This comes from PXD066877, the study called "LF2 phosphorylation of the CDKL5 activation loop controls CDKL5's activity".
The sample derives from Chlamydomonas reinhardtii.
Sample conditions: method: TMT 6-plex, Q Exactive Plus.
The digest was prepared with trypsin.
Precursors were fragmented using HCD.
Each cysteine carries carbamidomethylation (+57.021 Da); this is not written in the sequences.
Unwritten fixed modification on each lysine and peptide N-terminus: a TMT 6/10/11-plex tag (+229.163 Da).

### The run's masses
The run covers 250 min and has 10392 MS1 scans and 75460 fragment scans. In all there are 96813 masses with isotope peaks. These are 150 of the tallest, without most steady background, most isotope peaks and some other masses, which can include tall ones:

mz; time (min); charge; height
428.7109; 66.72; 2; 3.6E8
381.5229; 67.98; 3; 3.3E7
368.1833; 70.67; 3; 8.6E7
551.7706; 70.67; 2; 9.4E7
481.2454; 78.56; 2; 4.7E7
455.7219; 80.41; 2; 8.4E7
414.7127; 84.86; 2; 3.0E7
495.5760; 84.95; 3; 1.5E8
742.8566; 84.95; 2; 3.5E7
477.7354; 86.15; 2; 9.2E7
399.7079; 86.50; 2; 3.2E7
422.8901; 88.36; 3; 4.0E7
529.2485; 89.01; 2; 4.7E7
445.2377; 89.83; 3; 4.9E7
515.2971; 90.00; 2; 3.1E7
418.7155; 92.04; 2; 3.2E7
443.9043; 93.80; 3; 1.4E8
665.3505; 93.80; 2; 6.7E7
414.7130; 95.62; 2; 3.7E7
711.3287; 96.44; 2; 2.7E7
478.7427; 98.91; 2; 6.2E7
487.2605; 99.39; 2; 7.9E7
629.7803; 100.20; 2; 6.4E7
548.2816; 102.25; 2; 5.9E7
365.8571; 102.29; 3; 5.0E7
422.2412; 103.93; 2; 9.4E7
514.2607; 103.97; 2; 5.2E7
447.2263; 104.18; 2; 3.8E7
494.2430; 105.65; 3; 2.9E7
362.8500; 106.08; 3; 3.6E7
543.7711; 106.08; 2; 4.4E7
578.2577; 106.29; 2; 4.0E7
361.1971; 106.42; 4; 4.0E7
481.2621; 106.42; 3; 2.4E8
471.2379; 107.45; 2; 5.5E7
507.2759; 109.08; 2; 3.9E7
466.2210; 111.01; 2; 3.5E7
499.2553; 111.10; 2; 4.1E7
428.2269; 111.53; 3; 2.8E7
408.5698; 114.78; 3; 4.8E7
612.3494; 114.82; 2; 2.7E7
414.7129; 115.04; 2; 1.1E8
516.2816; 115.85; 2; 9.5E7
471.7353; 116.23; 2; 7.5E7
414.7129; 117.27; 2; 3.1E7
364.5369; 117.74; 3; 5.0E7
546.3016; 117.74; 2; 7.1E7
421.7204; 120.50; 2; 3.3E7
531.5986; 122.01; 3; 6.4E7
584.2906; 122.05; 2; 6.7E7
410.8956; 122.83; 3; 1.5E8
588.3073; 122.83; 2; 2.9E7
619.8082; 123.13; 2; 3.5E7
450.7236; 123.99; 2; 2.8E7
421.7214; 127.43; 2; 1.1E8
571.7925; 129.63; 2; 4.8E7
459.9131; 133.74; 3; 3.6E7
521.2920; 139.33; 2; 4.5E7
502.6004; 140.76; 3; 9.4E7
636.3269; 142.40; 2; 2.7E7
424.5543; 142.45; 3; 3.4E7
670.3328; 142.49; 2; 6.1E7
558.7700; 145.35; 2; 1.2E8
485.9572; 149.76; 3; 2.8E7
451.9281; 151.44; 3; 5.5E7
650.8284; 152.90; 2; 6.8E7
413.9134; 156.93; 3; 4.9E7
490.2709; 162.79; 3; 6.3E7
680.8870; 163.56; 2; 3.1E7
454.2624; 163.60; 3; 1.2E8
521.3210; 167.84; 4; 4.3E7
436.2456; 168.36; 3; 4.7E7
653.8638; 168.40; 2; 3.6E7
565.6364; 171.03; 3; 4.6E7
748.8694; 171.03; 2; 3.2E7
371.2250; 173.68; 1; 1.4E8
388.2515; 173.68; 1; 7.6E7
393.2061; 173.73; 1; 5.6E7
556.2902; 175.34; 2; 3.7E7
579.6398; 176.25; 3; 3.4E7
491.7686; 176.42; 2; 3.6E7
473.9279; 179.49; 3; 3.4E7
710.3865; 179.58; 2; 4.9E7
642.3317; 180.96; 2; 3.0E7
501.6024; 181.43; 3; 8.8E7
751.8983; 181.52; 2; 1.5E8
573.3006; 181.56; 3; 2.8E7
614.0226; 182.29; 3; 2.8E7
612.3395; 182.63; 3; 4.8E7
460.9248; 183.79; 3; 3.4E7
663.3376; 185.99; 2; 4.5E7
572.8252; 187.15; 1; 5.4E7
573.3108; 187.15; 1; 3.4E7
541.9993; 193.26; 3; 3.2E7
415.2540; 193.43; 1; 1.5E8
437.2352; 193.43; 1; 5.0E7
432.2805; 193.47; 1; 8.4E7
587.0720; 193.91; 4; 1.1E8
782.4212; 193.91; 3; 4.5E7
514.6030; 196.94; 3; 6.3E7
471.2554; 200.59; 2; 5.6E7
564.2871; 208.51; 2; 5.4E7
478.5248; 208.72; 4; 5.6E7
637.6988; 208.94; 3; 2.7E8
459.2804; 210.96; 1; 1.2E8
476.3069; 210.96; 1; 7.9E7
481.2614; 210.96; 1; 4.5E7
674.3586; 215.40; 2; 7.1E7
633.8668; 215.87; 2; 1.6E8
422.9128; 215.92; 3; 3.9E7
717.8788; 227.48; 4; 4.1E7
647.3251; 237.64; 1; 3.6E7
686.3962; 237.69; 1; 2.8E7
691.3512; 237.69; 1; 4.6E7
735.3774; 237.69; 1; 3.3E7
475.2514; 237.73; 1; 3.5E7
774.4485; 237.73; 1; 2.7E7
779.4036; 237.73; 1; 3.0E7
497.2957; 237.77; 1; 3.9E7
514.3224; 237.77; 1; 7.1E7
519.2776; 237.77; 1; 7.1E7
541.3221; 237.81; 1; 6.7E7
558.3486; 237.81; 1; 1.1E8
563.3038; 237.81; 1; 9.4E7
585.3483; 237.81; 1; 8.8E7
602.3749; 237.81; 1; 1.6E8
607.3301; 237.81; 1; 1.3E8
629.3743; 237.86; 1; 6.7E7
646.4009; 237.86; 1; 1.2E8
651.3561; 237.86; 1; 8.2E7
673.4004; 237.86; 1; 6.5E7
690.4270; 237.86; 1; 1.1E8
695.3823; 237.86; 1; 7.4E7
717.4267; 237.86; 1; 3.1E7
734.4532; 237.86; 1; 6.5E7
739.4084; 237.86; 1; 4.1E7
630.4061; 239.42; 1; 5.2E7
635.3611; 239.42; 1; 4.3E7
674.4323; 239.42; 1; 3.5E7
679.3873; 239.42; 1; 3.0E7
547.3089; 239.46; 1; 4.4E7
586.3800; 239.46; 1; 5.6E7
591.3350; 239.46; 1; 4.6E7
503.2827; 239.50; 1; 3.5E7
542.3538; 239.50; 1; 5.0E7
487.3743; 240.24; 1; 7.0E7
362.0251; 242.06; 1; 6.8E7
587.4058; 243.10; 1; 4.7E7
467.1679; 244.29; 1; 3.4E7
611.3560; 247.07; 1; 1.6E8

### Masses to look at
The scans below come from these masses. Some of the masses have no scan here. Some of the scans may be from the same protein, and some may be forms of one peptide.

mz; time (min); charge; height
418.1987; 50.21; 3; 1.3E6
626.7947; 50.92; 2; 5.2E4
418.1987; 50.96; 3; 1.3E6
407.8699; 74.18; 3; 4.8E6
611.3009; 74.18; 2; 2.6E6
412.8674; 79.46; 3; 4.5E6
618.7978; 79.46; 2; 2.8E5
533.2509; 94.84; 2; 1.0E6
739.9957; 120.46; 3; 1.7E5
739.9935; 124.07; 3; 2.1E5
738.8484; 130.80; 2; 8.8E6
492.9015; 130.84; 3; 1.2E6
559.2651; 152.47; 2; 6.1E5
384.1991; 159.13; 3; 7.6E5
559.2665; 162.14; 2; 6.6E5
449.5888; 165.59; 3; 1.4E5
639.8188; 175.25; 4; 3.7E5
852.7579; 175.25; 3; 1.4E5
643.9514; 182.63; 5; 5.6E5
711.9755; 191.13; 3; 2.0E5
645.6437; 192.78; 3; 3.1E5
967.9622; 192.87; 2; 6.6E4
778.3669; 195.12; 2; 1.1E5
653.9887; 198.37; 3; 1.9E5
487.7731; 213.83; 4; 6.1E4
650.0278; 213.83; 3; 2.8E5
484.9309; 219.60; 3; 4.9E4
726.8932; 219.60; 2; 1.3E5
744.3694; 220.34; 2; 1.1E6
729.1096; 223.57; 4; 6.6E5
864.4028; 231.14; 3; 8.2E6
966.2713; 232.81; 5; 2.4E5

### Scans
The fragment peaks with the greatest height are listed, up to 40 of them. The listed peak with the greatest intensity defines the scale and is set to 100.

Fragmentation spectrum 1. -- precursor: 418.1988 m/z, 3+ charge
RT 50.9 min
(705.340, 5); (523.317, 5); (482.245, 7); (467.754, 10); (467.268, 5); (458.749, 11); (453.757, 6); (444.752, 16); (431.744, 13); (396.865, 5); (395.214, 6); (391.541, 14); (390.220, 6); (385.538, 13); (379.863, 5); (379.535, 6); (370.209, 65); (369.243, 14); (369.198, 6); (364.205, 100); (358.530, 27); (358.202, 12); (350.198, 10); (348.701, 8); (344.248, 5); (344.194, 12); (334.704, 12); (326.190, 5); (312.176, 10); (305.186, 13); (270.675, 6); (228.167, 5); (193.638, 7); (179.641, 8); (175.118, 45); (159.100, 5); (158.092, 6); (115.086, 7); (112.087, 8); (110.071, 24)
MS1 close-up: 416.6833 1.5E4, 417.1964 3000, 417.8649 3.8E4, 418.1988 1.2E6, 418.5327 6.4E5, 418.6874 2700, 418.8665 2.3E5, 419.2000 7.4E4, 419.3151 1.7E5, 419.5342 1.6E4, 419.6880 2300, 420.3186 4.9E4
Annotated peaks:
175.118	y1 +R
312.176	y2 +H
193.638	b1²⁺ +R
270.675	b3²⁺ +PG
158.092	y1-NH3
395.214	y3-CH4SO
482.245	y4-CH4SO
523.317	b3-NH3
305.186	b4-H3PO4²⁺
348.701	b5-H3PO4²⁺
385.538	p-H3PO4³⁺
396.865	p-CH4SO³⁺
110.071	imm(H)
112.087	imm(R-NH3)
Leading candidate: RPGS(+79.97)SM(+15.99)HR, 0.85; or RPGSS(+79.97)M(+15.99)HR, 0.15

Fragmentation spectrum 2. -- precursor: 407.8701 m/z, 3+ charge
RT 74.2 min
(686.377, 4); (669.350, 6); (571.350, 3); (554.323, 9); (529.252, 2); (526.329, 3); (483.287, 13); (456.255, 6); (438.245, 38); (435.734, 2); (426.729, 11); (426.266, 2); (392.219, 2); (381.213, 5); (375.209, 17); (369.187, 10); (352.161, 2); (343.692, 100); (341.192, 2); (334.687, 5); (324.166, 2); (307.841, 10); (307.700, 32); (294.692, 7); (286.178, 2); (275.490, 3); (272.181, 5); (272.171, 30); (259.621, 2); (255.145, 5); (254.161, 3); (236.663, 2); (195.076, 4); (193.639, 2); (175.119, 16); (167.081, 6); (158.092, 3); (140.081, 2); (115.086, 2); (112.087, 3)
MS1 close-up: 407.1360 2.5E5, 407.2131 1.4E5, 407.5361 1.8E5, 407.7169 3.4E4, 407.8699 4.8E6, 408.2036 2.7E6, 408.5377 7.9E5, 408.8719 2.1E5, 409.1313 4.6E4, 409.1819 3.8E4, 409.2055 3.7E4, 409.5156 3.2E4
Annotated peaks:
175.119	y1 +R
272.171	y2 +P
193.639	b1²⁺ +R
571.350	b4 +GGA
286.178	b4²⁺
686.377	b5 +D
343.692	b5²⁺
392.219	b6²⁺ +P
158.092	y1-NH3
254.161	y2-H2O
255.145	y2-NH3
341.192	y3-H3PO4
438.245	y4-H3PO4
426.266	b2-NH3
483.287	b3-NH3
554.323	b4-NH3
669.350	b5-NH3
334.687	b5-H2O²⁺
426.729	b7-H3PO4²⁺
375.209	p-H3PO4³⁺
112.087	imm(R-NH3)
Leading candidate: RGGADPS(+79.97)PR, 0.99

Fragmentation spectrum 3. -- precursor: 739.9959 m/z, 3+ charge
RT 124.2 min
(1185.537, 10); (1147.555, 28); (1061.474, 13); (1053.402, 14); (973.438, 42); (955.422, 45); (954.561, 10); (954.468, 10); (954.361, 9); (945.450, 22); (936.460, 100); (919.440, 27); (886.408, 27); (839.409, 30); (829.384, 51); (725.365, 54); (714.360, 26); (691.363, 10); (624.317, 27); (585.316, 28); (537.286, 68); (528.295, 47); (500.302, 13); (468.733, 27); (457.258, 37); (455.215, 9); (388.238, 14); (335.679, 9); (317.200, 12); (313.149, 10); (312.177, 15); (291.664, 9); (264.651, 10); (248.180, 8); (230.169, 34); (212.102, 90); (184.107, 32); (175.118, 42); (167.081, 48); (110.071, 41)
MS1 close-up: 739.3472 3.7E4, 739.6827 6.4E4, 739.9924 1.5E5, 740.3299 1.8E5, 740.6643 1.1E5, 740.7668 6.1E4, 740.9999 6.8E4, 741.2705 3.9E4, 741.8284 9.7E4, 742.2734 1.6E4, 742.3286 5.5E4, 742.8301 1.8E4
Annotated peaks:
175.118	y1 +R
312.177	y2 +H
537.286	y4 +PQ
624.317	y5 +S
725.365	y6 +T
839.409	y7 +N
936.460	y8 +P
468.733	y8²⁺
1147.555	y10 +PN
317.200	b1 +S
388.238	b2 +A
919.440	y8-NH3
457.258	b3-H3PO4
528.295	b4-H3PO4
585.316	b5-H3PO4
714.360	b6-H3PO4
829.384	b7-H3PO4
886.408	b8-H3PO4
973.438	b9-H3PO4
1053.402	b9-H2O
184.107	int PN-CO
212.102	int PN
313.149	int PNT
110.071	imm(H)
230.169	cleaved tag
Leading candidate: SAS(+79.97)AGEDGSPNPNTSPQHR, 0.99

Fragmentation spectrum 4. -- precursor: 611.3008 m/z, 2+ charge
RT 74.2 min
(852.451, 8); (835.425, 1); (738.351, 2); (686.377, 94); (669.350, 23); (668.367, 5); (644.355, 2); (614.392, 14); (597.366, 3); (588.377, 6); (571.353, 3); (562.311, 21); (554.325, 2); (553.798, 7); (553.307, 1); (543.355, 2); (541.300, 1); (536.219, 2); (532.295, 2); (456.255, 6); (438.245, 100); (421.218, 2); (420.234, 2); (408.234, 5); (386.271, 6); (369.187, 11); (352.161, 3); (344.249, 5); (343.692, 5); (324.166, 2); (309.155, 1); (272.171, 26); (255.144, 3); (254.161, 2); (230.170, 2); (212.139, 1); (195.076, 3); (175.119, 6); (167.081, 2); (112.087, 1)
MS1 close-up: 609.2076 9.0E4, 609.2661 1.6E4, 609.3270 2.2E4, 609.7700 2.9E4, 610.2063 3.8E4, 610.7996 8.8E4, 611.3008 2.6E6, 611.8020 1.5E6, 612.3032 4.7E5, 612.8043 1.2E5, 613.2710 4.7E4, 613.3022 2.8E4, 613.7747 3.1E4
Same neutral mass as scan 2, in a different charge state and at about the same time. Recurring here: scan 2's b4, b5, b5²⁺, y1 and y2.
Annotated peaks:
175.119	y1 +R
272.171	y2 +P
536.219	y4 +PS(+79.97)
386.271	b1 +R
571.353	b4 +GGA
686.377	b5 +D
343.692	b5²⁺
254.161	y2-H2O
255.144	y2-NH3
438.245	y4-H3PO4
738.351	y8-H3PO4
554.325	b4-NH3
668.367	b5-H2O
669.350	b5-NH3
852.451	b7-H3PO4
543.355	a4
562.311	p-H3PO4²⁺
112.087	imm(R-NH3)
230.170	cleaved tag
Leading candidate: RGGADPS(+79.97)PR, 0.99

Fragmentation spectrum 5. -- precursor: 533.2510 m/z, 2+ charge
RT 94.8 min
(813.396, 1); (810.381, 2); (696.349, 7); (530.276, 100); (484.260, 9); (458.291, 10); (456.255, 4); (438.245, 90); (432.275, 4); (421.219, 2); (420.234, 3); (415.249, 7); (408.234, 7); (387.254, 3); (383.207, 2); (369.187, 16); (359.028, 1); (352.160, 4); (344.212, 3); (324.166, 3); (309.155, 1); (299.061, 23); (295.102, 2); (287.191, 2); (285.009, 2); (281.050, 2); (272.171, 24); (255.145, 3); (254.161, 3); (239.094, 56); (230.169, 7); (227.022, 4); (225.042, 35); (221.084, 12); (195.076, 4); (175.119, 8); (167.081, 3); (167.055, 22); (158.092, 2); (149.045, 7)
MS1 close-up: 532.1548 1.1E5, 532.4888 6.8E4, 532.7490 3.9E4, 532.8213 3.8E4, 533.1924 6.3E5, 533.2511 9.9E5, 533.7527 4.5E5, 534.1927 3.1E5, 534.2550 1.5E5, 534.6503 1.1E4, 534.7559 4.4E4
Relative to scan 4, this peptide measures about 156.10 Da lighter. The peaks in common include that scan's y1 and y2. Shifted by that mass: that scan's b4 to 415.249 (b3 here), b5 to 530.276 (b4 here).
Annotated peaks:
175.119	y1 +R
272.171	y2 +P
287.191	b1 +G
344.212	b2 +G
415.249	b3 +A
530.276	b4 +D
158.092	y1-NH3
254.161	y2-H2O
255.145	y2-NH3
438.245	y4-H3PO4
696.349	b6-H3PO4
387.254	a3
484.260	p-H3PO4²⁺
230.169	cleaved tag
Leading candidate: GGADPS(+79.97)PR, 0.99

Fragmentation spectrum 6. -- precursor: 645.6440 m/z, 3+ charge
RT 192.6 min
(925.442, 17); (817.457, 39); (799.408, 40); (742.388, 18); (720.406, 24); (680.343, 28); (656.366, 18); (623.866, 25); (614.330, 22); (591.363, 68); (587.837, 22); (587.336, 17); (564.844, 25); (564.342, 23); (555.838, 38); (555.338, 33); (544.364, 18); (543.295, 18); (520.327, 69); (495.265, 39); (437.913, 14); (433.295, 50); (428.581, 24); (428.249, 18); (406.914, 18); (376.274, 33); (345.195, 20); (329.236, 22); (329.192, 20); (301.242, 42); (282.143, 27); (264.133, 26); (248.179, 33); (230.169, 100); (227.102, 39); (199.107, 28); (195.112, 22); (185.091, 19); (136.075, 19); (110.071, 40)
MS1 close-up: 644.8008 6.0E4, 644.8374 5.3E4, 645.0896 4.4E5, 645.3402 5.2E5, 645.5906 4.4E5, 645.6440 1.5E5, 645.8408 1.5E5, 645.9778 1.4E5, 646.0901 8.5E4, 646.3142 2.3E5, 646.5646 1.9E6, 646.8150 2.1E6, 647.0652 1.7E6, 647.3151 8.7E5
Annotated peaks:
329.192	y3 +PGR
345.195	b1 +D
543.295	b3 +PT
614.330	b4 +A
742.388	b5 +Q
799.408	b6 +G
495.265	y5-H3PO4
680.343	y7-H3PO4
925.442	y10-H3PO4
230.169	cleaved tag
Leading candidate: DPTAQGLSSAGQPS(+79.97)PGR, 0.99

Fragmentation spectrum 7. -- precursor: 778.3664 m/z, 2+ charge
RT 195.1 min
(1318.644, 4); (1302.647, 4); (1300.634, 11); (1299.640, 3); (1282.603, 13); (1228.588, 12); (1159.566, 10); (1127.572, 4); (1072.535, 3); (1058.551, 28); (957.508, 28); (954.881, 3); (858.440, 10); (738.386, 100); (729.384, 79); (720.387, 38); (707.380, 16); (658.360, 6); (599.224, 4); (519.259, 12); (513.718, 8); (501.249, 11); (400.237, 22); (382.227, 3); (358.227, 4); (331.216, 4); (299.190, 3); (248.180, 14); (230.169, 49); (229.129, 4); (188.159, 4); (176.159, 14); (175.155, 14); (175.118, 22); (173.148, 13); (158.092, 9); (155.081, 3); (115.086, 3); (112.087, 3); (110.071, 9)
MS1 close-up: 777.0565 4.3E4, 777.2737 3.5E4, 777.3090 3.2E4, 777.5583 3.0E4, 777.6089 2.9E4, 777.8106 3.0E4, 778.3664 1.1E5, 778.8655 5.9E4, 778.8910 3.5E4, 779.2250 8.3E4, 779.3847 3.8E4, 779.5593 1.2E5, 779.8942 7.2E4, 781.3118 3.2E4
Annotated peaks:
175.118	y1 +R
658.360	y8
858.440	y10 +EA
957.508	y11 +V
1072.535	y12 +D
1159.566	y13 +S
599.224	b3 +S(+79.97)SD
158.092	y1-NH3
229.129	y2-NH3
501.249	b3-H3PO4
729.384	p-H3PO4²⁺
112.087	imm(R-NH3)
230.169	cleaved tag
Leading candidate: S(+79.97)SDVEAGAAAAAAR, 0.90

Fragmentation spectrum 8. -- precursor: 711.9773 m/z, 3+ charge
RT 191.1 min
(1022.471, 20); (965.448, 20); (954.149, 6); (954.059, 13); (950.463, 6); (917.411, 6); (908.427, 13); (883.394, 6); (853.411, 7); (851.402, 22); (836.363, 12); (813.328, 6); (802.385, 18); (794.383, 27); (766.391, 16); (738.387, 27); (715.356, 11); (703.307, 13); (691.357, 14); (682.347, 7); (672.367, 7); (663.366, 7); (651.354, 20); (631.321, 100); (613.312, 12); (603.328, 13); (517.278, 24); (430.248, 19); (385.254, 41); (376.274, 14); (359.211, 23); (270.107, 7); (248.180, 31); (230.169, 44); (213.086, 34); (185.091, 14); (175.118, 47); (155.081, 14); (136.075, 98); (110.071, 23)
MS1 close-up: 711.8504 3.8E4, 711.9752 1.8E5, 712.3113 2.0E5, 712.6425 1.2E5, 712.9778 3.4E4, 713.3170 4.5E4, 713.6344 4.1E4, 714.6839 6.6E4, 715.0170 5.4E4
Annotated peaks:
175.118	y1 +R
385.254	y3 +PL
813.328	y7
359.211	b1 +E
430.248	b2 +A
517.278	b3 +S
631.321	b4 +N
794.383	b5 +Y
851.402	b6 +G
908.427	b7 +G
965.448	b8 +G
1022.471	b9 +G
715.356	y7-H3PO4
802.385	y8-H3PO4
836.363	y8-CH4SO
917.411	y9-H3PO4
703.307	y15-H3PO4²⁺
613.312	b4-H2O
603.328	a4
766.391	a5
155.081	int GP
185.091	int PD-CO
213.086	int PD
270.107	int GPD
136.075	imm(Y)
230.169	cleaved tag
Leading candidate: EASNYGGGGPDSGGM(+15.99)S(+79.97)PLR, 0.99

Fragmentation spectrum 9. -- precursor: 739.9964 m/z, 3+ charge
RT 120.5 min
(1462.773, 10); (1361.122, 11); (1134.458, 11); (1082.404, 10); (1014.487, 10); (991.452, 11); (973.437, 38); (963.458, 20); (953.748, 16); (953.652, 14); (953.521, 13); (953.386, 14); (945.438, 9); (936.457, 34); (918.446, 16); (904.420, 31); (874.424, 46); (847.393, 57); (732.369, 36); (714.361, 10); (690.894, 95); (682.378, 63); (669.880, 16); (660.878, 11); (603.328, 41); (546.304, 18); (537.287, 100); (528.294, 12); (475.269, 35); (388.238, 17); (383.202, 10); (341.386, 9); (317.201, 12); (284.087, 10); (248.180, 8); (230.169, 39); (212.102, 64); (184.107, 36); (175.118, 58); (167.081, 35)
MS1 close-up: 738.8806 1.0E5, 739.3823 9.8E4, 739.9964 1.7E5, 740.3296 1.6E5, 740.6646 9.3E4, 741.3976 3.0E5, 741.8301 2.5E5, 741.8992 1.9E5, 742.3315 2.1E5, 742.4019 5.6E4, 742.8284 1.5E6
The same precursor as scan 3, but 4 min earlier. A modification may sit on another residue here, which would move the fragments between the two sites. Shared peaks include that scan's b1, b2, y1 and y4.
Annotated peaks:
175.118	y1 +R
537.287	y4 +PQH
317.201	b1 +S
388.238	b2 +A
475.269	b3 +S
546.304	b4 +A
603.328	b5 +G
732.369	b6 +E
847.393	b7 +D
904.420	b8 +G
991.452	b9 +S
918.446	y8-H3PO4
528.294	b4-H2O
714.361	b6-H2O
973.437	b9-H2O
963.458	a9
184.107	int PN-CO
212.102	int PN
230.169	cleaved tag
Leading candidate: SASAGEDGSPNPNTS(+79.97)PQHR, 0.70; or SASAGEDGS(+79.97)PNPNTSPQHR, 0.25; or SASAGEDGSPNPNT(+79.97)SPQHR, 0.05

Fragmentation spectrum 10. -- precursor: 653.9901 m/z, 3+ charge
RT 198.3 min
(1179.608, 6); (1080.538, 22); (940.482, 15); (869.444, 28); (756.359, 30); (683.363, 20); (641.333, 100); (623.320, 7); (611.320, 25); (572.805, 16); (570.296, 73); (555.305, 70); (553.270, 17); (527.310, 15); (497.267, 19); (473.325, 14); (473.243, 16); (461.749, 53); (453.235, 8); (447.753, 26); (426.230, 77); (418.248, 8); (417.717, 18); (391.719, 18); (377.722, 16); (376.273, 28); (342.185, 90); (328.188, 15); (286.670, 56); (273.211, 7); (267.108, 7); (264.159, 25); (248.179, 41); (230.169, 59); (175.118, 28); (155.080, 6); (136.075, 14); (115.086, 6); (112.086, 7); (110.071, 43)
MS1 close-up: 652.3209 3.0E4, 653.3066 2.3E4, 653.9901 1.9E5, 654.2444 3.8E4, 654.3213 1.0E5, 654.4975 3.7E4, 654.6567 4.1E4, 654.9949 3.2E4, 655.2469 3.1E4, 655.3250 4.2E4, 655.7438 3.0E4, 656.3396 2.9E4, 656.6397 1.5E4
Annotated peaks:
175.118	y1 +R
473.243	y5
570.296	y6 +P
641.333	y7 +A
756.359	y8 +D
869.444	y9 +L
940.482	y10 +A
418.248	b2 +TS
555.305	b3 +H
683.363	b4 +Q
342.185	b4²⁺
391.719	b5²⁺ +V
553.270	y6-NH3
623.320	y7-H2O
1080.538	y12-H3PO4
1179.608	y13-H3PO4
426.230	b6-H3PO4²⁺
461.749	b7-H3PO4²⁺
497.267	b8-H3PO4²⁺
611.320	b10-H3PO4²⁺
527.310	a3
155.080	int PG
110.071	imm(H)
112.086	imm(R-NH3)
230.169	cleaved tag
Leading candidate: TSHQVS(+79.97)AALDAPGPSGR, 0.99

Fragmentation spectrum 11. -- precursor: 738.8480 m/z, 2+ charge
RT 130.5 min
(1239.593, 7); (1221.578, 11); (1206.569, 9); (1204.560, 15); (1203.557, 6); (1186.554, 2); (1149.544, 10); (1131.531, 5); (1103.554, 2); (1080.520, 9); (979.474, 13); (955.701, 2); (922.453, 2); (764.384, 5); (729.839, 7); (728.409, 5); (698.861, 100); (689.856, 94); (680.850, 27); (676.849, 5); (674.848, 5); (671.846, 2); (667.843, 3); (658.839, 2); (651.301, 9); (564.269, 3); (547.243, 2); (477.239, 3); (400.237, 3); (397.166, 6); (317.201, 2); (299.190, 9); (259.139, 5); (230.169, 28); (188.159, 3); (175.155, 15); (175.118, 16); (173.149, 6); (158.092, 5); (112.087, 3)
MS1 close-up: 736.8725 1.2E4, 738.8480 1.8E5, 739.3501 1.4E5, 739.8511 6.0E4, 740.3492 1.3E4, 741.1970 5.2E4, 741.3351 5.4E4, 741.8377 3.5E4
Annotated peaks:
175.118	y1 +R
477.239	y5
564.269	y6 +S
651.301	y7 +S
764.384	y8 +I
922.453	y10 +GT
979.474	y11 +G
1080.520	y12 +T
397.166	b1 +S(+79.97)
158.092	y1-NH3
259.139	y2-NH3
547.243	y6-NH3
400.237	b2-H3PO4
728.409	b6-H3PO4
1103.554	b11-H3PO4
689.856	p-H3PO4²⁺
729.839	p-H2O²⁺
112.087	imm(R-NH3)
230.169	cleaved tag
Leading candidate: S(+79.97)TGGTISSGGSTR, 0.98

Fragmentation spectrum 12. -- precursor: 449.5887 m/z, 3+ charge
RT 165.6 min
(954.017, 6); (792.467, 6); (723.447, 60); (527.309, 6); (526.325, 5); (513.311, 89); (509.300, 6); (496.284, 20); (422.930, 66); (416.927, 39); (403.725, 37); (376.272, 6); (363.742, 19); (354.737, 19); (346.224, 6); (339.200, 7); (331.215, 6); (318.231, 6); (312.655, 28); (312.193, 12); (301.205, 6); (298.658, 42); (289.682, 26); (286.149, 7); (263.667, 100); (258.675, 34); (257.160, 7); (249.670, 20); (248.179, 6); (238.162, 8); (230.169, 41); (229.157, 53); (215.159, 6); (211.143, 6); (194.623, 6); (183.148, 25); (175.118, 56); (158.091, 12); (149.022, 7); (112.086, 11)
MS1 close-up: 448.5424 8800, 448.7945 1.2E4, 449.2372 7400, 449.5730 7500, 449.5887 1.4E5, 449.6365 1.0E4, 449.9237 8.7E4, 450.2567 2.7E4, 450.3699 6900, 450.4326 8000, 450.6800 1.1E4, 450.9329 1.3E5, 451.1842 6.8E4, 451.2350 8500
Annotated peaks:
175.118	y1 +R
513.311	y4 +PLQ
257.160	y4²⁺
723.447	y6 +PI
301.205	b1 +A
229.157	b2²⁺ +R
312.655	b3²⁺ +S(+79.97)
158.091	y1-NH3
286.149	y2-NH3
496.284	y4-NH3
792.467	y7-H3PO4
526.325	b3-H3PO4
263.667	b3-H3PO4²⁺
312.193	b4-H3PO4²⁺
416.927	p-H3PO4³⁺
183.148	int PI-CO
211.143	int PI
339.200	int PLQ
112.086	imm(R-NH3)
230.169	cleaved tag
Leading candidate: ARS(+79.97)PIPLQR, 0.99

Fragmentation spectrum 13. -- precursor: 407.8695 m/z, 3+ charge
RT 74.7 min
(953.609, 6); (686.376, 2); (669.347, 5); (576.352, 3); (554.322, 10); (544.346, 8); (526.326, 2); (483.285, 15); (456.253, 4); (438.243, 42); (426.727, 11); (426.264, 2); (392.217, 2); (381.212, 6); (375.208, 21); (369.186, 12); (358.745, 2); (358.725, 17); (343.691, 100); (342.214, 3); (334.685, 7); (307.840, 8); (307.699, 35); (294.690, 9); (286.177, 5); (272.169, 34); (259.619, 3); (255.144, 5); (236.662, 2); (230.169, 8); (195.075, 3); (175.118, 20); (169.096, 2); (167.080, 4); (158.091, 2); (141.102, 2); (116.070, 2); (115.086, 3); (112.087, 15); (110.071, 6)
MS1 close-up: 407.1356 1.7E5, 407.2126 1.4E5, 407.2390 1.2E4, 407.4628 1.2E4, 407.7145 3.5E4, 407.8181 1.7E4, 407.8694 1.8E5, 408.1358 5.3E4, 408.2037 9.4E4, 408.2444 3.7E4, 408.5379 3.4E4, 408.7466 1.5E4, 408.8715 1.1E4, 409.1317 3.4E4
Same neutral mass as scan 4, at another charge. Recurring here: scan 4's b5, b5²⁺, y1 and y2.
Annotated peaks:
175.118	y1 +R
272.169	y2 +P
286.177	b4²⁺
686.376	b5 +D
343.691	b5²⁺
392.217	b6²⁺ +P
158.091	y1-NH3
255.144	y2-NH3
438.243	y4-H3PO4
426.264	b2-NH3
483.285	b3-NH3
554.322	b4-NH3
669.347	b5-NH3
334.685	b5-H2O²⁺
426.727	b7-H3PO4²⁺
375.208	p-H3PO4³⁺
112.087	imm(R-NH3)
230.169	cleaved tag
Leading candidate: RGGADPS(+79.97)PR, 0.99

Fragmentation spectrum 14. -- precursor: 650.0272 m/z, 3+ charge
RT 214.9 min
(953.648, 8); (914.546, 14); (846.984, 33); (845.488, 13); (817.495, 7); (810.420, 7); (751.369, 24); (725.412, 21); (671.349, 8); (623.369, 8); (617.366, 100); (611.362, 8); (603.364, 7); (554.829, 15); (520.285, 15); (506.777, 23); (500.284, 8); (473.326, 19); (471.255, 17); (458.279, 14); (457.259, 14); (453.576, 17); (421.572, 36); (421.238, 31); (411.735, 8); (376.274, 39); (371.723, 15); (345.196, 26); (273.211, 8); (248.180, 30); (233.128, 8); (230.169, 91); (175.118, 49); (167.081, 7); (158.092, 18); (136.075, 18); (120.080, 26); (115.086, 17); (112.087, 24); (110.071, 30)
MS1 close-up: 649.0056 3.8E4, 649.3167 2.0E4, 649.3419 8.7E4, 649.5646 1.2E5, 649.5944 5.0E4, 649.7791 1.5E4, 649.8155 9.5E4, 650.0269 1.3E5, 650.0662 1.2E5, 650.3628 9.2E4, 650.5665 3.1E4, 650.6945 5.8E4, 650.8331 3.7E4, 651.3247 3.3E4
Annotated peaks:
376.274	y1 +K
345.196	b1 +D
458.279	b2 +L
371.723	b4²⁺ +QR
817.495	y6-H3PO4
914.546	y7-H3PO4
554.829	y9-H3PO4²⁺
725.412	b4-NH3
411.735	b5-NH3²⁺
617.366	p-H3PO4³⁺
112.087	imm(R-NH3)
230.169	cleaved tag
Leading candidate: DLQRPPPSTGLT(+79.97)K, 0.60; or DLQRPPPST(+79.97)GLTK, 0.25; or DLQRPPPS(+79.97)TGLTK, 0.15

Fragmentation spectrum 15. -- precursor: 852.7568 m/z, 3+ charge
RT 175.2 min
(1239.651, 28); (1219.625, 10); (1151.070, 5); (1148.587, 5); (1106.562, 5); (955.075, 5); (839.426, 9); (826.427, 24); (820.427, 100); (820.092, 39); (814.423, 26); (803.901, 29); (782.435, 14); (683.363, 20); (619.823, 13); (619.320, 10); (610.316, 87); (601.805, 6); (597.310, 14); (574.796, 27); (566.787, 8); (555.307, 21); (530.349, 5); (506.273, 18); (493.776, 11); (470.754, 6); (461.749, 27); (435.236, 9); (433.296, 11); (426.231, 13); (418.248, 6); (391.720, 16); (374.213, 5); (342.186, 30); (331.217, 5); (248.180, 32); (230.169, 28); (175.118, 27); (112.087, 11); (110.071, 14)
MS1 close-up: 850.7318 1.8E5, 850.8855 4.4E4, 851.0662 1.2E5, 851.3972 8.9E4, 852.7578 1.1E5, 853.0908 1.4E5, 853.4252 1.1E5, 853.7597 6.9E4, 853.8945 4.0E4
Compared with scan 10, this peptide measures about 596.30 Da heavier. The peaks in common include scan 10's b2, b3, b4, b4²⁺, b5²⁺ and y1.
Annotated peaks:
175.118	y1 +R
374.213	y3 +AQ
331.217	b1 +T
418.248	b2 +S
555.307	b3 +H
683.363	b4 +Q
342.186	b4²⁺
782.435	b5 +V
391.720	b5²⁺
435.236	b6²⁺ +S
470.754	b7²⁺ +A
506.273	b8²⁺ +A
1239.651	b10 +LD
597.310	y6-H3PO4
1148.587	y12-H3PO4
574.796	y12-H3PO4²⁺
1219.625	y13-H3PO4
610.316	y13-H3PO4²⁺
426.231	b6-H2O²⁺
461.749	b7-H2O²⁺
820.092	p-H3PO4³⁺
110.071	imm(H)
112.087	imm(R-NH3)
230.169	cleaved tag
820.427	p-H3PO4³⁺ isotope
Leading candidate: TSHQVSAALDAPGPSGRPGS(+79.97)AQR, 0.95

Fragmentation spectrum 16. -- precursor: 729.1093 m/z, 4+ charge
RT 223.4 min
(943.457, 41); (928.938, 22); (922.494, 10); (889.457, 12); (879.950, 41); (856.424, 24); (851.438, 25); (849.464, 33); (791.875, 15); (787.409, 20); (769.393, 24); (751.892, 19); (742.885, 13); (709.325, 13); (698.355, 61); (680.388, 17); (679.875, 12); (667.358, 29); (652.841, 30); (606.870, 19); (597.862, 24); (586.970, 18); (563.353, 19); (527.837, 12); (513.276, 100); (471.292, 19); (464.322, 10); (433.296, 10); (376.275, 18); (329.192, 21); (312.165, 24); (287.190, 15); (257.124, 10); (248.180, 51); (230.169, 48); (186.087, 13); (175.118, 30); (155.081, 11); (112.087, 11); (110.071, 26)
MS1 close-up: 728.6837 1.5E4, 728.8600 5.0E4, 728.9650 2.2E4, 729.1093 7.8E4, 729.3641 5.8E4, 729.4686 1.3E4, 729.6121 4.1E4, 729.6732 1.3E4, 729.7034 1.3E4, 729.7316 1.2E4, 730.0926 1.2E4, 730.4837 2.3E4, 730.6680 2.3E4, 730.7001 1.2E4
Annotated peaks:
175.118	y1 +R
329.192	y3 +PG
513.276	y5 +PS
698.355	y7 +GQ
769.393	y8 +A
856.424	y9 +S
943.457	y10 +S
287.190	b1 +G
667.358	b5
928.938	b16²⁺
312.165	y3-NH3
849.464	b7-H3PO4
652.841	b11-H3PO4²⁺
751.892	b13-H3PO4²⁺
791.875	b13-H2O²⁺
787.409	b14-H3PO4²⁺
851.438	b15-H3PO4²⁺
879.950	b16-H3PO4²⁺
155.081	int PG
186.087	int QG
257.124	int AQG
112.087	imm(R-NH3)
230.169	cleaved tag
Leading candidate: GPPGELS(+79.97)PSRDPTAQGLSSAGQPSPGR isolated at M+1, 0.95

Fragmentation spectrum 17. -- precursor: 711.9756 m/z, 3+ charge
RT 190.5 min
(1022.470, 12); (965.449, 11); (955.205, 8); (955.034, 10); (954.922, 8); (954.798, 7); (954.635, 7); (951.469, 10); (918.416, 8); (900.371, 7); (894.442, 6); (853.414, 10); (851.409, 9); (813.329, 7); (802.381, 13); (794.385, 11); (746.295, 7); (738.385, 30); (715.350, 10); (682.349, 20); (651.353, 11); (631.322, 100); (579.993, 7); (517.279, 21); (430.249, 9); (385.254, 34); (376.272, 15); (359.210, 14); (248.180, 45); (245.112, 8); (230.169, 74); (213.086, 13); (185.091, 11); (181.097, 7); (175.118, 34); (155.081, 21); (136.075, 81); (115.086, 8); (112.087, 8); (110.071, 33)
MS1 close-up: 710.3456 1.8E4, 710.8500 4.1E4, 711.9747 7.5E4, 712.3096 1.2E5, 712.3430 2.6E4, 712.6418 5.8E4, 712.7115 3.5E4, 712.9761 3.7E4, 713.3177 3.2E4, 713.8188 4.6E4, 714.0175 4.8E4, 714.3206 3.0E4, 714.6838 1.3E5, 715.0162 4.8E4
Same precursor as scan 8. Recurring here: that scan's b4, b5, b6, b8, b9, y1, y3 and y7.
Annotated peaks:
175.118	y1 +R
385.254	y3 +PL
813.329	y7
359.210	b1 +E
430.249	b2 +A
517.279	b3 +S
631.322	b4 +N
794.385	b5 +Y
851.409	b6 +G
965.449	b8 +GG
1022.470	b9 +G
715.350	y7-H3PO4
802.381	y8-H3PO4
155.081	int GP
185.091	int PD-CO
213.086	int PD
112.087	imm(R-NH3)
136.075	imm(Y)
230.169	cleaved tag
Leading candidate: EASNYGGGGPDSGGM(+15.99)S(+79.97)PLR, 0.99

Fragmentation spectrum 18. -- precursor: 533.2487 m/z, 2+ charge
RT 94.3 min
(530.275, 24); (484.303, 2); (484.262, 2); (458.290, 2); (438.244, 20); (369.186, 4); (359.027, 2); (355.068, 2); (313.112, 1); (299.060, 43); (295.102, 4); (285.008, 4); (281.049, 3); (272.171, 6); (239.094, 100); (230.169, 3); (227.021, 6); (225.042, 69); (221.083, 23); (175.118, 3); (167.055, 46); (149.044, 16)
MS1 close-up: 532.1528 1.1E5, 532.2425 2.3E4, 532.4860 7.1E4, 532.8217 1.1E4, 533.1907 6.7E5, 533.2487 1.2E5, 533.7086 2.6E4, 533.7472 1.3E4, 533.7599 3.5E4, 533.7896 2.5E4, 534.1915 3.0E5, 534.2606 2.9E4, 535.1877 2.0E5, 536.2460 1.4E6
The same precursor as scan 5. Recurring here: scan 5's b4, y1 and y2.
Annotated peaks:
175.118	y1 +R
272.171	y2 +P
530.275	b4
438.244	y4-H3PO4
484.262	p-H3PO4²⁺
230.169	cleaved tag
Leading candidate: GGADPS(+79.97)PR, 0.90

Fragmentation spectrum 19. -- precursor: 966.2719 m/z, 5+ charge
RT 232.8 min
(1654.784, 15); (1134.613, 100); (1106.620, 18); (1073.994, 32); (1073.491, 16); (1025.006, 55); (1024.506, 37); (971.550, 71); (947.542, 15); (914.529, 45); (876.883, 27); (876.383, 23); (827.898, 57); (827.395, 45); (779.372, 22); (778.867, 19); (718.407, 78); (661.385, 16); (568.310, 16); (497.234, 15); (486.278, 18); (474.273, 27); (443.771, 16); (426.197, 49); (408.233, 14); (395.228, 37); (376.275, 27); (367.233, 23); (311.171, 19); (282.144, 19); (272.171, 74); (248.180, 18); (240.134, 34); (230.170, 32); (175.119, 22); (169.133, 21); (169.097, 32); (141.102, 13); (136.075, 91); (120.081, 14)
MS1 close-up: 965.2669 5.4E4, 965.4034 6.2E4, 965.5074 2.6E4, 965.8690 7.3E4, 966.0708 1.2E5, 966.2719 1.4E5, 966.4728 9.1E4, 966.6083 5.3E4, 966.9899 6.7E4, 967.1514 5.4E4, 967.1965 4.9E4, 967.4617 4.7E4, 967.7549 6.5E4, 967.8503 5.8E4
Annotated peaks: no ion series assigned
Leading candidate: unknown

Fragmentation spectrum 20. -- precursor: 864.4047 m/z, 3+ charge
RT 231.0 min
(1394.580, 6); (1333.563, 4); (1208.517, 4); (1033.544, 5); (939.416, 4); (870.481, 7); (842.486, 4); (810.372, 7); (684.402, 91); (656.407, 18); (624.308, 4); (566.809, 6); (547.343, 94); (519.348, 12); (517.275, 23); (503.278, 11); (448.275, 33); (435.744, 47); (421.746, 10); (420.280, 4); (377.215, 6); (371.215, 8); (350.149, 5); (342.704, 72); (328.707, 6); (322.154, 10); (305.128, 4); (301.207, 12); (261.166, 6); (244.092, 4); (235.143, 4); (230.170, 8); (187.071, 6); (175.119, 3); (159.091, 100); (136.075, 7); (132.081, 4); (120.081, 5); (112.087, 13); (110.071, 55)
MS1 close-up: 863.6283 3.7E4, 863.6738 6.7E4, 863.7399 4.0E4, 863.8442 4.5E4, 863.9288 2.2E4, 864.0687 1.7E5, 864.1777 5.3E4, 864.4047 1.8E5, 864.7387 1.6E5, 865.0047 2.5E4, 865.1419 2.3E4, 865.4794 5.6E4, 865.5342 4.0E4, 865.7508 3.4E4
Annotated peaks: no ion series assigned
Leading candidate: unidentified

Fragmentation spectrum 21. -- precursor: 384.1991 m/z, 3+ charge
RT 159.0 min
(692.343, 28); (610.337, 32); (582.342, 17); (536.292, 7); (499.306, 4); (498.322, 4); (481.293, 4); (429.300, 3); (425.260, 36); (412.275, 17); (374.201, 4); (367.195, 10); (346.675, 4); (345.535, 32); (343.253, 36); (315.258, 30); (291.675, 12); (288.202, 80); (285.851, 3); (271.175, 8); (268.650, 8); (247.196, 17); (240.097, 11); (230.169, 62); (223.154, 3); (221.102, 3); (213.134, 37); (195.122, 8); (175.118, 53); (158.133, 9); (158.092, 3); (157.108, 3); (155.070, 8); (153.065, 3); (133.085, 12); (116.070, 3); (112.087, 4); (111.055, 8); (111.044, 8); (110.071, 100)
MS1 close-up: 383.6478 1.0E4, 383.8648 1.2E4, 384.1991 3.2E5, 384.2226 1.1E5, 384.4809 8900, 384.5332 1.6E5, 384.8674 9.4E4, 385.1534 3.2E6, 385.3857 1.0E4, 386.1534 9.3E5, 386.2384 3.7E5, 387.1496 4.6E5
Annotated peaks:
175.118	y1 +R
288.202	y2 +L
425.260	y3 +H
213.134	y3²⁺
343.253	b1 +L
157.108	y1-H2O
158.092	y1-NH3
271.175	y2-NH3
536.292	y4-H2O
268.650	y4-H2O²⁺
412.275	b2-H3PO4
499.306	b3-H3PO4
315.258	a1
110.071	imm(H)
112.087	imm(R-NH3)
230.169	cleaved tag
Leading candidate: LS(+79.97)SEHLR, 0.55; or LSS(+79.97)EHLR, 0.40

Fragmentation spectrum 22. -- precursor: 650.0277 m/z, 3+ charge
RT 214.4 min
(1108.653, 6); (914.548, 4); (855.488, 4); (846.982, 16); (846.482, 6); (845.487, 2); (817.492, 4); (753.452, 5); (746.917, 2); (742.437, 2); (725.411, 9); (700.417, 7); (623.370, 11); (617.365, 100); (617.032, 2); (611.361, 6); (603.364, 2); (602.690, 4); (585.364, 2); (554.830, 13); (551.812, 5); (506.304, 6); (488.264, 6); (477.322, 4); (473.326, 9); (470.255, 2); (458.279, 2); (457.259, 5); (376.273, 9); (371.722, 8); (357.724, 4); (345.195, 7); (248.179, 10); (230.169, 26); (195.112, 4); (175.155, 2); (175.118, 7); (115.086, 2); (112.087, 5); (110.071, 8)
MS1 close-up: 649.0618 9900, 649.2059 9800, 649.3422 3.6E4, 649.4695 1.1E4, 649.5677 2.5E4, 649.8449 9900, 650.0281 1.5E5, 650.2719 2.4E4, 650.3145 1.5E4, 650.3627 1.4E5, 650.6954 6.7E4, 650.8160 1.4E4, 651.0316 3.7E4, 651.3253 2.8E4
Annotated peaks:
376.273	y1 +K
477.322	y2 +T
345.195	b1 +D
458.279	b2 +L
742.437	b4 +QR
371.722	b4²⁺
817.492	y6-H3PO4
914.548	y7-H3PO4
506.304	y8-H3PO4²⁺
1108.653	y9-H3PO4
554.830	y9-H3PO4²⁺
753.452	y12-H3PO4²⁺
725.411	b4-NH3
551.812	b8-H3PO4²⁺
617.365	p-H3PO4³⁺
195.112	int PP
112.087	imm(R-NH3)
230.169	cleaved tag
Leading candidate: DLQRPPPS(+79.97)TGLTK, 0.85; or DLQRPPPST(+79.97)GLTK, 0.10

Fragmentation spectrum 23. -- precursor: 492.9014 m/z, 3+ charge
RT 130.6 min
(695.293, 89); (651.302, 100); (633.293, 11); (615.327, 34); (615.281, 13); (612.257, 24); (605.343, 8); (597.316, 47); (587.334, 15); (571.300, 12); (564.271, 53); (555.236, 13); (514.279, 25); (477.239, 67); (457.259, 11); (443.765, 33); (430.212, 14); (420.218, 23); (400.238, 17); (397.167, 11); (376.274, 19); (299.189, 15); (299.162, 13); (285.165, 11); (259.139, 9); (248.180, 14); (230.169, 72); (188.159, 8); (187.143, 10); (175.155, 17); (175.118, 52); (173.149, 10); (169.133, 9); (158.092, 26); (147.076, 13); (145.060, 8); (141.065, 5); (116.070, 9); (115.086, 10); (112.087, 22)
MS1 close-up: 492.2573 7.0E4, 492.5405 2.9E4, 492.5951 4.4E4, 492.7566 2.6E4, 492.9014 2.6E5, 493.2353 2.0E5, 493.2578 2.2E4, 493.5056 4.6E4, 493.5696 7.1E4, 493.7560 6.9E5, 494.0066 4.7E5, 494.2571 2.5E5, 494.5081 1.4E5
Same neutral mass as scan 11, in a different charge state and at about the same time. Recurring here: that scan's b1, y1, y5, y6 and y7.
Annotated peaks:
175.118	y1 +R
420.218	y4 +GST
477.239	y5 +G
564.271	y6 +S
651.302	y7 +S
397.167	b1 +S(+79.97)
555.236	b3 +TG
612.257	b4 +G
158.092	y1-NH3
259.139	y2-NH3
633.293	y7-H2O
400.238	b2-H3PO4
457.259	b3-H3PO4
514.279	b4-H3PO4
615.327	b5-H3PO4
695.293	b5-H2O
145.060	int SG
112.087	imm(R-NH3)
230.169	cleaved tag
Leading candidate: S(+79.97)TGGTISSGGSTR, 0.95

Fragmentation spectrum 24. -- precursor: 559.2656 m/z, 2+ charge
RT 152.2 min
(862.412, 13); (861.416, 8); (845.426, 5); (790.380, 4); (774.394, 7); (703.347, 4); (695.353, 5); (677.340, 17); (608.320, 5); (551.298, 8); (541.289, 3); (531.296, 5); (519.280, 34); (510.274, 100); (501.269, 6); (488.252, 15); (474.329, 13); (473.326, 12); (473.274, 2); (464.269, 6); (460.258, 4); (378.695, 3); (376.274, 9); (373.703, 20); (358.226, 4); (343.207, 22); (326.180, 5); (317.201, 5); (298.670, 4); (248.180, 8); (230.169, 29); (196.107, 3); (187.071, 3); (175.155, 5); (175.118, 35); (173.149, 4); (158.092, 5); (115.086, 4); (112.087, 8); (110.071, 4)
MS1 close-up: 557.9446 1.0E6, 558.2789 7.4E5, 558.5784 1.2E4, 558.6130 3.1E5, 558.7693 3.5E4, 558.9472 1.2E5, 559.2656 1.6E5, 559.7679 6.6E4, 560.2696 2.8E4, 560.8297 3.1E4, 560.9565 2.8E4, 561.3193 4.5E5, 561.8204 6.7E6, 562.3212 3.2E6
Annotated peaks:
175.118	y1 +R
343.207	y3 +PA
317.201	b1 +S
464.269	b2 +F
551.298	b3 +S
608.320	b4 +G
158.092	y1-NH3
326.180	y3-NH3
703.347	y7-H3PO4
677.340	b5-H3PO4
774.394	b6-H3PO4
845.426	b7-H3PO4
510.274	p-H3PO4²⁺
112.087	imm(R-NH3)
230.169	cleaved tag
Leading candidate: SFSGS(+79.97)PAR, 0.99

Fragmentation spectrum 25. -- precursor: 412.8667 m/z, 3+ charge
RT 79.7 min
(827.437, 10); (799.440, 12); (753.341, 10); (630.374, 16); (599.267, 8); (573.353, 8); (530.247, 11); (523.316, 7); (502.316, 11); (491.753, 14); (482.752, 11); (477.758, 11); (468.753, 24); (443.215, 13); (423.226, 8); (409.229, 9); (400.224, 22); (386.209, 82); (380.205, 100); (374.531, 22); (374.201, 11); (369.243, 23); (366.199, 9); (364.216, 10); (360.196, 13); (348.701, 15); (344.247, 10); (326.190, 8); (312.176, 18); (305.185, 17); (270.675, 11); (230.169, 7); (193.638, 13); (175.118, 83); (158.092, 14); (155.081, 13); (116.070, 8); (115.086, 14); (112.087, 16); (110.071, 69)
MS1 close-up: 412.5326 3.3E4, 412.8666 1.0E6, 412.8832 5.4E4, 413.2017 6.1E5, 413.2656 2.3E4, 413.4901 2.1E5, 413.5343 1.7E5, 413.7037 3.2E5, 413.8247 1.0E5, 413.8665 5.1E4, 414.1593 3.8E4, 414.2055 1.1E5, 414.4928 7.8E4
Relative to scan 1, this peptide measures about 16.00 Da lighter. Recurring here: scan 1's b1²⁺, b3²⁺, y1 and y2.
Annotated peaks:
175.118	y1 +R
312.176	y2 +H
443.215	y3 +M
530.247	y4 +S
193.638	b1²⁺ +R
270.675	b3²⁺ +PG
158.092	y1-NH3
599.267	y5-H3PO4
753.341	y7-H3PO4
523.316	b3-NH3
305.185	b4-H3PO4²⁺
348.701	b5-H3PO4²⁺
827.437	b6-H3PO4
482.752	b7-H3PO4²⁺
380.205	p-H3PO4³⁺
155.081	int PG
110.071	imm(H)
112.087	imm(R-NH3)
230.169	cleaved tag
Leading candidate: RPGS(+79.97)SMHR, 0.95

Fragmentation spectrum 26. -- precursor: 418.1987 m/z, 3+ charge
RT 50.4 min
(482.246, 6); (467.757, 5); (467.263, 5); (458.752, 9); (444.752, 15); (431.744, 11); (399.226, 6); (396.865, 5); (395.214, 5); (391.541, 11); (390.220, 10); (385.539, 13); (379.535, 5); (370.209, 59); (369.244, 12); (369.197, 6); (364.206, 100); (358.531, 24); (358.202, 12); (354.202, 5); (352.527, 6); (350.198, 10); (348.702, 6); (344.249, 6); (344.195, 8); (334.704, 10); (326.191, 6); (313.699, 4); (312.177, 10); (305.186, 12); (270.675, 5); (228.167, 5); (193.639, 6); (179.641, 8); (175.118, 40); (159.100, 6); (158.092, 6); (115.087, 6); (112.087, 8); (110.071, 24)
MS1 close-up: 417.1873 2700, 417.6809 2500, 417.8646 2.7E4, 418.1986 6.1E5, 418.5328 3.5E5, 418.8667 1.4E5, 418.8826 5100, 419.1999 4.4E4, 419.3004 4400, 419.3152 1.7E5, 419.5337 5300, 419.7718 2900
Same precursor as scan 1. Shared peaks include that scan's b1²⁺, b3²⁺, y1 and y2.
Annotated peaks:
175.118	y1 +R
312.177	y2 +H
193.639	b1²⁺ +R
270.675	b3²⁺ +PG
158.092	y1-NH3
395.214	y3-CH4SO
482.246	y4-CH4SO
305.186	b4-H3PO4²⁺
348.702	b5-H3PO4²⁺
385.539	p-H3PO4³⁺
396.865	p-CH4SO³⁺
110.071	imm(H)
112.087	imm(R-NH3)
Leading candidate: RPGS(+79.97)SM(+15.99)HR, 0.65; or RPGSS(+79.97)M(+15.99)HR, 0.30

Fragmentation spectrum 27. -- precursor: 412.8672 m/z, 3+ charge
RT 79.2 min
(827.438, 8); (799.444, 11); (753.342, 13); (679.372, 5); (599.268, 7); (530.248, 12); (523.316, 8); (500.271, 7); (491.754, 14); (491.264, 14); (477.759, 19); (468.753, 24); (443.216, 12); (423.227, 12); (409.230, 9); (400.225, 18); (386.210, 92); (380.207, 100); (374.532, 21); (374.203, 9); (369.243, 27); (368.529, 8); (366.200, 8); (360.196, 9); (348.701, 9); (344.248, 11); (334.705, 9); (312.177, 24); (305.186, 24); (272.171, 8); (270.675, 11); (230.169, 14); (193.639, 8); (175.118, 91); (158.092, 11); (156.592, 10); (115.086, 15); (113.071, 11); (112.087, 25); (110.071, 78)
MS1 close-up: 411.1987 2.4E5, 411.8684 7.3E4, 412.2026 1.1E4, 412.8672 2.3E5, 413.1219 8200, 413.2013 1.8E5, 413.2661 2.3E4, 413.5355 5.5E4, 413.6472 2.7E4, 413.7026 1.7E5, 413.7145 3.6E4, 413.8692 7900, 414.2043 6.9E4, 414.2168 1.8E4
The same precursor as scan 25. The peaks in common include that scan's b1²⁺, b3²⁺, y1, y2, y3 and y4.
Annotated peaks:
175.118	y1 +R
312.177	y2 +H
156.592	y2²⁺
443.216	y3 +M
530.248	y4 +S
193.639	b1²⁺ +R
270.675	b3²⁺ +PG
158.092	y1-NH3
599.268	y5-H3PO4
753.342	y7-H3PO4
523.316	b3-NH3
305.186	b4-H3PO4²⁺
348.701	b5-H3PO4²⁺
827.438	b6-H3PO4
380.207	p-H3PO4³⁺
110.071	imm(H)
112.087	imm(R-NH3)
230.169	cleaved tag
Leading candidate: RPGS(+79.97)SMHR, 0.98

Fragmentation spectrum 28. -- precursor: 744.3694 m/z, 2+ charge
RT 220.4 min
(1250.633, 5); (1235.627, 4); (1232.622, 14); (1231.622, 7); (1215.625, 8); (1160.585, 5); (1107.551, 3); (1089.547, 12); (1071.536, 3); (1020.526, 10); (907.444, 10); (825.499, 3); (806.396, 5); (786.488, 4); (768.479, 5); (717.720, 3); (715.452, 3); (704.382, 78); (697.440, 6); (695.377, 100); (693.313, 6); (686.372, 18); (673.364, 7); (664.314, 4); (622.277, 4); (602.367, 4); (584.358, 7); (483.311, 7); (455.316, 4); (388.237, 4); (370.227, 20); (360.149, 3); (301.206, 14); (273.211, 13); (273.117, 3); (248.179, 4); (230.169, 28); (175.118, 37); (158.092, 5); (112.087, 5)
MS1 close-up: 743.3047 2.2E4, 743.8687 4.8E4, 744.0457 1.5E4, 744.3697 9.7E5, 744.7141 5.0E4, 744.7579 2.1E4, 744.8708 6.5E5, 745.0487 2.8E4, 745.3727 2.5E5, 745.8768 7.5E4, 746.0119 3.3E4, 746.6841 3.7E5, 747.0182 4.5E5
Annotated peaks:
175.118	y1 +R
622.277	y6
693.313	y7 +A
806.396	y8 +L
907.444	y9 +T
1020.526	y10 +I
301.206	b1 +A
158.092	y1-NH3
273.117	y2-NH3
360.149	y3-NH3
1089.547	y11-H3PO4
370.227	b2-H3PO4
483.311	b3-H3PO4
584.358	b4-H3PO4
697.440	b5-H3PO4
768.479	b6-H3PO4
825.499	b7-H3PO4
1215.625	b11-H3PO4
273.211	a1
695.377	p-H3PO4²⁺
112.087	imm(R-NH3)
230.169	cleaved tag
Leading candidate: AS(+79.97)ITLAGTSSDR, 0.99

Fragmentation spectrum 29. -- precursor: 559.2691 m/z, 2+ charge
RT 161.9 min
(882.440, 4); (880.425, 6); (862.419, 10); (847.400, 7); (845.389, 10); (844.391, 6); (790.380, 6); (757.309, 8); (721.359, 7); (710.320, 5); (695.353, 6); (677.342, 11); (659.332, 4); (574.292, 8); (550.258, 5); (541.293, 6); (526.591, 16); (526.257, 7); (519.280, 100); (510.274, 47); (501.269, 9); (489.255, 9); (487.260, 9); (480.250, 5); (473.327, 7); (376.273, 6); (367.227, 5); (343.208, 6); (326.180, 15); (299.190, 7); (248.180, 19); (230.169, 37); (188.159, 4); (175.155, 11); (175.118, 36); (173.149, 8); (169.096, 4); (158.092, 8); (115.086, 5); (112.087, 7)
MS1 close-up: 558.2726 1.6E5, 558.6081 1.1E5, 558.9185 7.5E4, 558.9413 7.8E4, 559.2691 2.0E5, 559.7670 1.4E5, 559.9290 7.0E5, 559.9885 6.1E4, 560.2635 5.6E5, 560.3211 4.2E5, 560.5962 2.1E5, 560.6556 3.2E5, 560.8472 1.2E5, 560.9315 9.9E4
Annotated peaks:
175.118	y1 +R
343.208	y3 +PA
487.260	y5 +GS
574.292	y6 +S
721.359	y7 +F
158.092	y1-NH3
326.180	y3-NH3
677.342	b5-H3PO4
757.309	b5-H2O
510.274	p-H3PO4²⁺
550.258	p-H2O²⁺
112.087	imm(R-NH3)
230.169	cleaved tag
Leading candidate: S(+79.97)FSGSPAR, 0.90

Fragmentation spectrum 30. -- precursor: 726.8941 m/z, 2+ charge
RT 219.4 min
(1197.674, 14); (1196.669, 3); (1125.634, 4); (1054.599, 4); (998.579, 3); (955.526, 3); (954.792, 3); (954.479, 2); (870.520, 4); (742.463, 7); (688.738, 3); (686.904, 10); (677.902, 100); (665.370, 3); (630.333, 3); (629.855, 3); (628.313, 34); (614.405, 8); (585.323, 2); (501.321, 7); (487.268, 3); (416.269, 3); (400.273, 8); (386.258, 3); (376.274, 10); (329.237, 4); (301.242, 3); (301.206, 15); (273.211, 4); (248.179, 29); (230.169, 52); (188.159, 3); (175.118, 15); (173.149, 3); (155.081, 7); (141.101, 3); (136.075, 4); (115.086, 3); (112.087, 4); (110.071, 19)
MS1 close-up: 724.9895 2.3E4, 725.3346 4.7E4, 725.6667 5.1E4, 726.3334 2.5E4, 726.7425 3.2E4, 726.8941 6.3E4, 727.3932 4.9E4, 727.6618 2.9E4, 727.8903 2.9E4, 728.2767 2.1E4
Annotated peaks:
175.118	y1 +R
301.206	b1 +A
400.273	b2 +V
501.321	b3 +T
614.405	b4 +L
742.463	b5 +Q
870.520	b6 +Q
998.579	b7 +Q
955.526	y8-H3PO4
1054.599	y9-H3PO4
273.211	a1
677.902	p-H3PO4²⁺
112.087	imm(R-NH3)
230.169	cleaved tag
Leading candidate: AVTLQQQLS(+79.97)R, 0.99

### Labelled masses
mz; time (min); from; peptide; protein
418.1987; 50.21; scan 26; RPGS(+79.97)SM(+15.99)HR (site uncertain); Uncharacterized protein (A0A2K3DJ93)
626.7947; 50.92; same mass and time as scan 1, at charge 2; RPGS(+79.97)SM(+15.99)HR (site uncertain); Uncharacterized protein (A0A2K3DJ93)
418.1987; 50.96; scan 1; RPGS(+79.97)SM(+15.99)HR (site uncertain); Uncharacterized protein (A0A2K3DJ93)
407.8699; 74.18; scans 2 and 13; RGGADPS(+79.97)PR; Protein kinase domain-containing protein (A0A2K3DA31)
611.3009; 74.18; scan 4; RGGADPS(+79.97)PR; Protein kinase domain-containing protein (A0A2K3DA31)
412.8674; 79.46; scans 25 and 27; RPGS(+79.97)SMHR; Uncharacterized protein (A0A2K3DJ93)
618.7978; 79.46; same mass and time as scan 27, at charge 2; RPGS(+79.97)SMHR; Uncharacterized protein (A0A2K3DJ93)
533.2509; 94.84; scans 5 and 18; GGADPS(+79.97)PR; Protein kinase domain-containing protein (A0A2K3DA31)
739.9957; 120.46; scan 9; SASAGEDGSPNPNTS(+79.97)PQHR (site uncertain); Uncharacterized protein (A0A2K3DJ93)
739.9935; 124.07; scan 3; SAS(+79.97)AGEDGSPNPNTSPQHR; Uncharacterized protein (A0A2K3DJ93)
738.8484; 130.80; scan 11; S(+79.97)TGGTISSGGSTR; Uncharacterized protein (A0A2K3DJ93)
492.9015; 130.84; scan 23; S(+79.97)TGGTISSGGSTR; Uncharacterized protein (A0A2K3DJ93)
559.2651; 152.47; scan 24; SFSGS(+79.97)PAR; Protein kinase domain-containing protein (A0A2K3DA31)
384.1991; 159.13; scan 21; LS(+79.97)SEHLR (site uncertain); Protein kinase domain-containing protein (A0A2K3DA31)
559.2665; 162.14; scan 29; S(+79.97)FSGSPAR; Protein kinase domain-containing protein (A0A2K3DA31)
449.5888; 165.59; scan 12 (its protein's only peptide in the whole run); ARS(+79.97)PIPLQR; PPPDE domain-containing protein (A0A2K3D510) (rests on one peptide)
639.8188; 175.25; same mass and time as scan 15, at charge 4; TSHQVSAALDAPGPSGRPGS(+79.97)AQR; Protein kinase domain-containing protein (A0A2K3DA31)
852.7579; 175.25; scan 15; TSHQVSAALDAPGPSGRPGS(+79.97)AQR; Protein kinase domain-containing protein (A0A2K3DA31)
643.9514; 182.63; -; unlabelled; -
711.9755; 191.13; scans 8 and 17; EASNYGGGGPDSGGM(+15.99)S(+79.97)PLR; Protein kinase domain-containing protein (A0A2K3DA31)
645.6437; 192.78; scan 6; DPTAQGLSSAGQPS(+79.97)PGR; Protein kinase domain-containing protein (A0A2K3DA31)
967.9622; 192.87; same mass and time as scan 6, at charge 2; DPTAQGLSSAGQPS(+79.97)PGR; Protein kinase domain-containing protein (A0A2K3DA31)
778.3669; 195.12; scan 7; S(+79.97)SDVEAGAAAAAAR; Protein kinase domain-containing protein (A0A2K3DA31)
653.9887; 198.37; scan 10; TSHQVS(+79.97)AALDAPGPSGR; Protein kinase domain-containing protein (A0A2K3DA31)
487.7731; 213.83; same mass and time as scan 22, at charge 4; DLQRPPPS(+79.97)TGLTK (site uncertain); FAP141
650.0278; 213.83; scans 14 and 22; DLQRPPPS(+79.97)TGLTK (site uncertain); FAP141
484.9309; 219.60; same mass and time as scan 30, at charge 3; AVTLQQQLS(+79.97)R; Uncharacterized protein (A0A2K3DJ93)
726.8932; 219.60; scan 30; AVTLQQQLS(+79.97)R; Uncharacterized protein (A0A2K3DJ93)
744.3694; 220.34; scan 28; AS(+79.97)ITLAGTSSDR; FAP141
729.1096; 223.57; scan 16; GPPGELS(+79.97)PSRDPTAQGLSSAGQPSPGR isolated at M+1; Protein kinase domain-containing protein (A0A2K3DA31)
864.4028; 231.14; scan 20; unlabelled; -
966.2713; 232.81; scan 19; unlabelled; -

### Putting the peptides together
- Scans 1, 3, 9, 11, 23, 25, 26, 27 and 30: 4 peptides of Uncharacterized protein (CHLRE_07g324350v5, A0A2K3DJ93). These scans cover residues 153-171, 173-185, 286-293 and 436-445 of its 534 residues.
- Scans 2, 4, 5, 6, 7, 8, 10, 13, 15, 16, 17, 18, 21, 24 and 29: 10 peptides of Protein kinase domain-containing protein (CHLRE_10g434500v5, A0A2K3DA31). These scans cover residues 15-44, 117-143, 659-677, 701-708, 1064-1072 and 1296-1309 of its 1334 residues.
- Scans 14, 22 and 28: 2 peptides of Flagellar associated protein (FAP141, A0ABF7PHH0). These scans cover residues 41-65 of its 111 residues.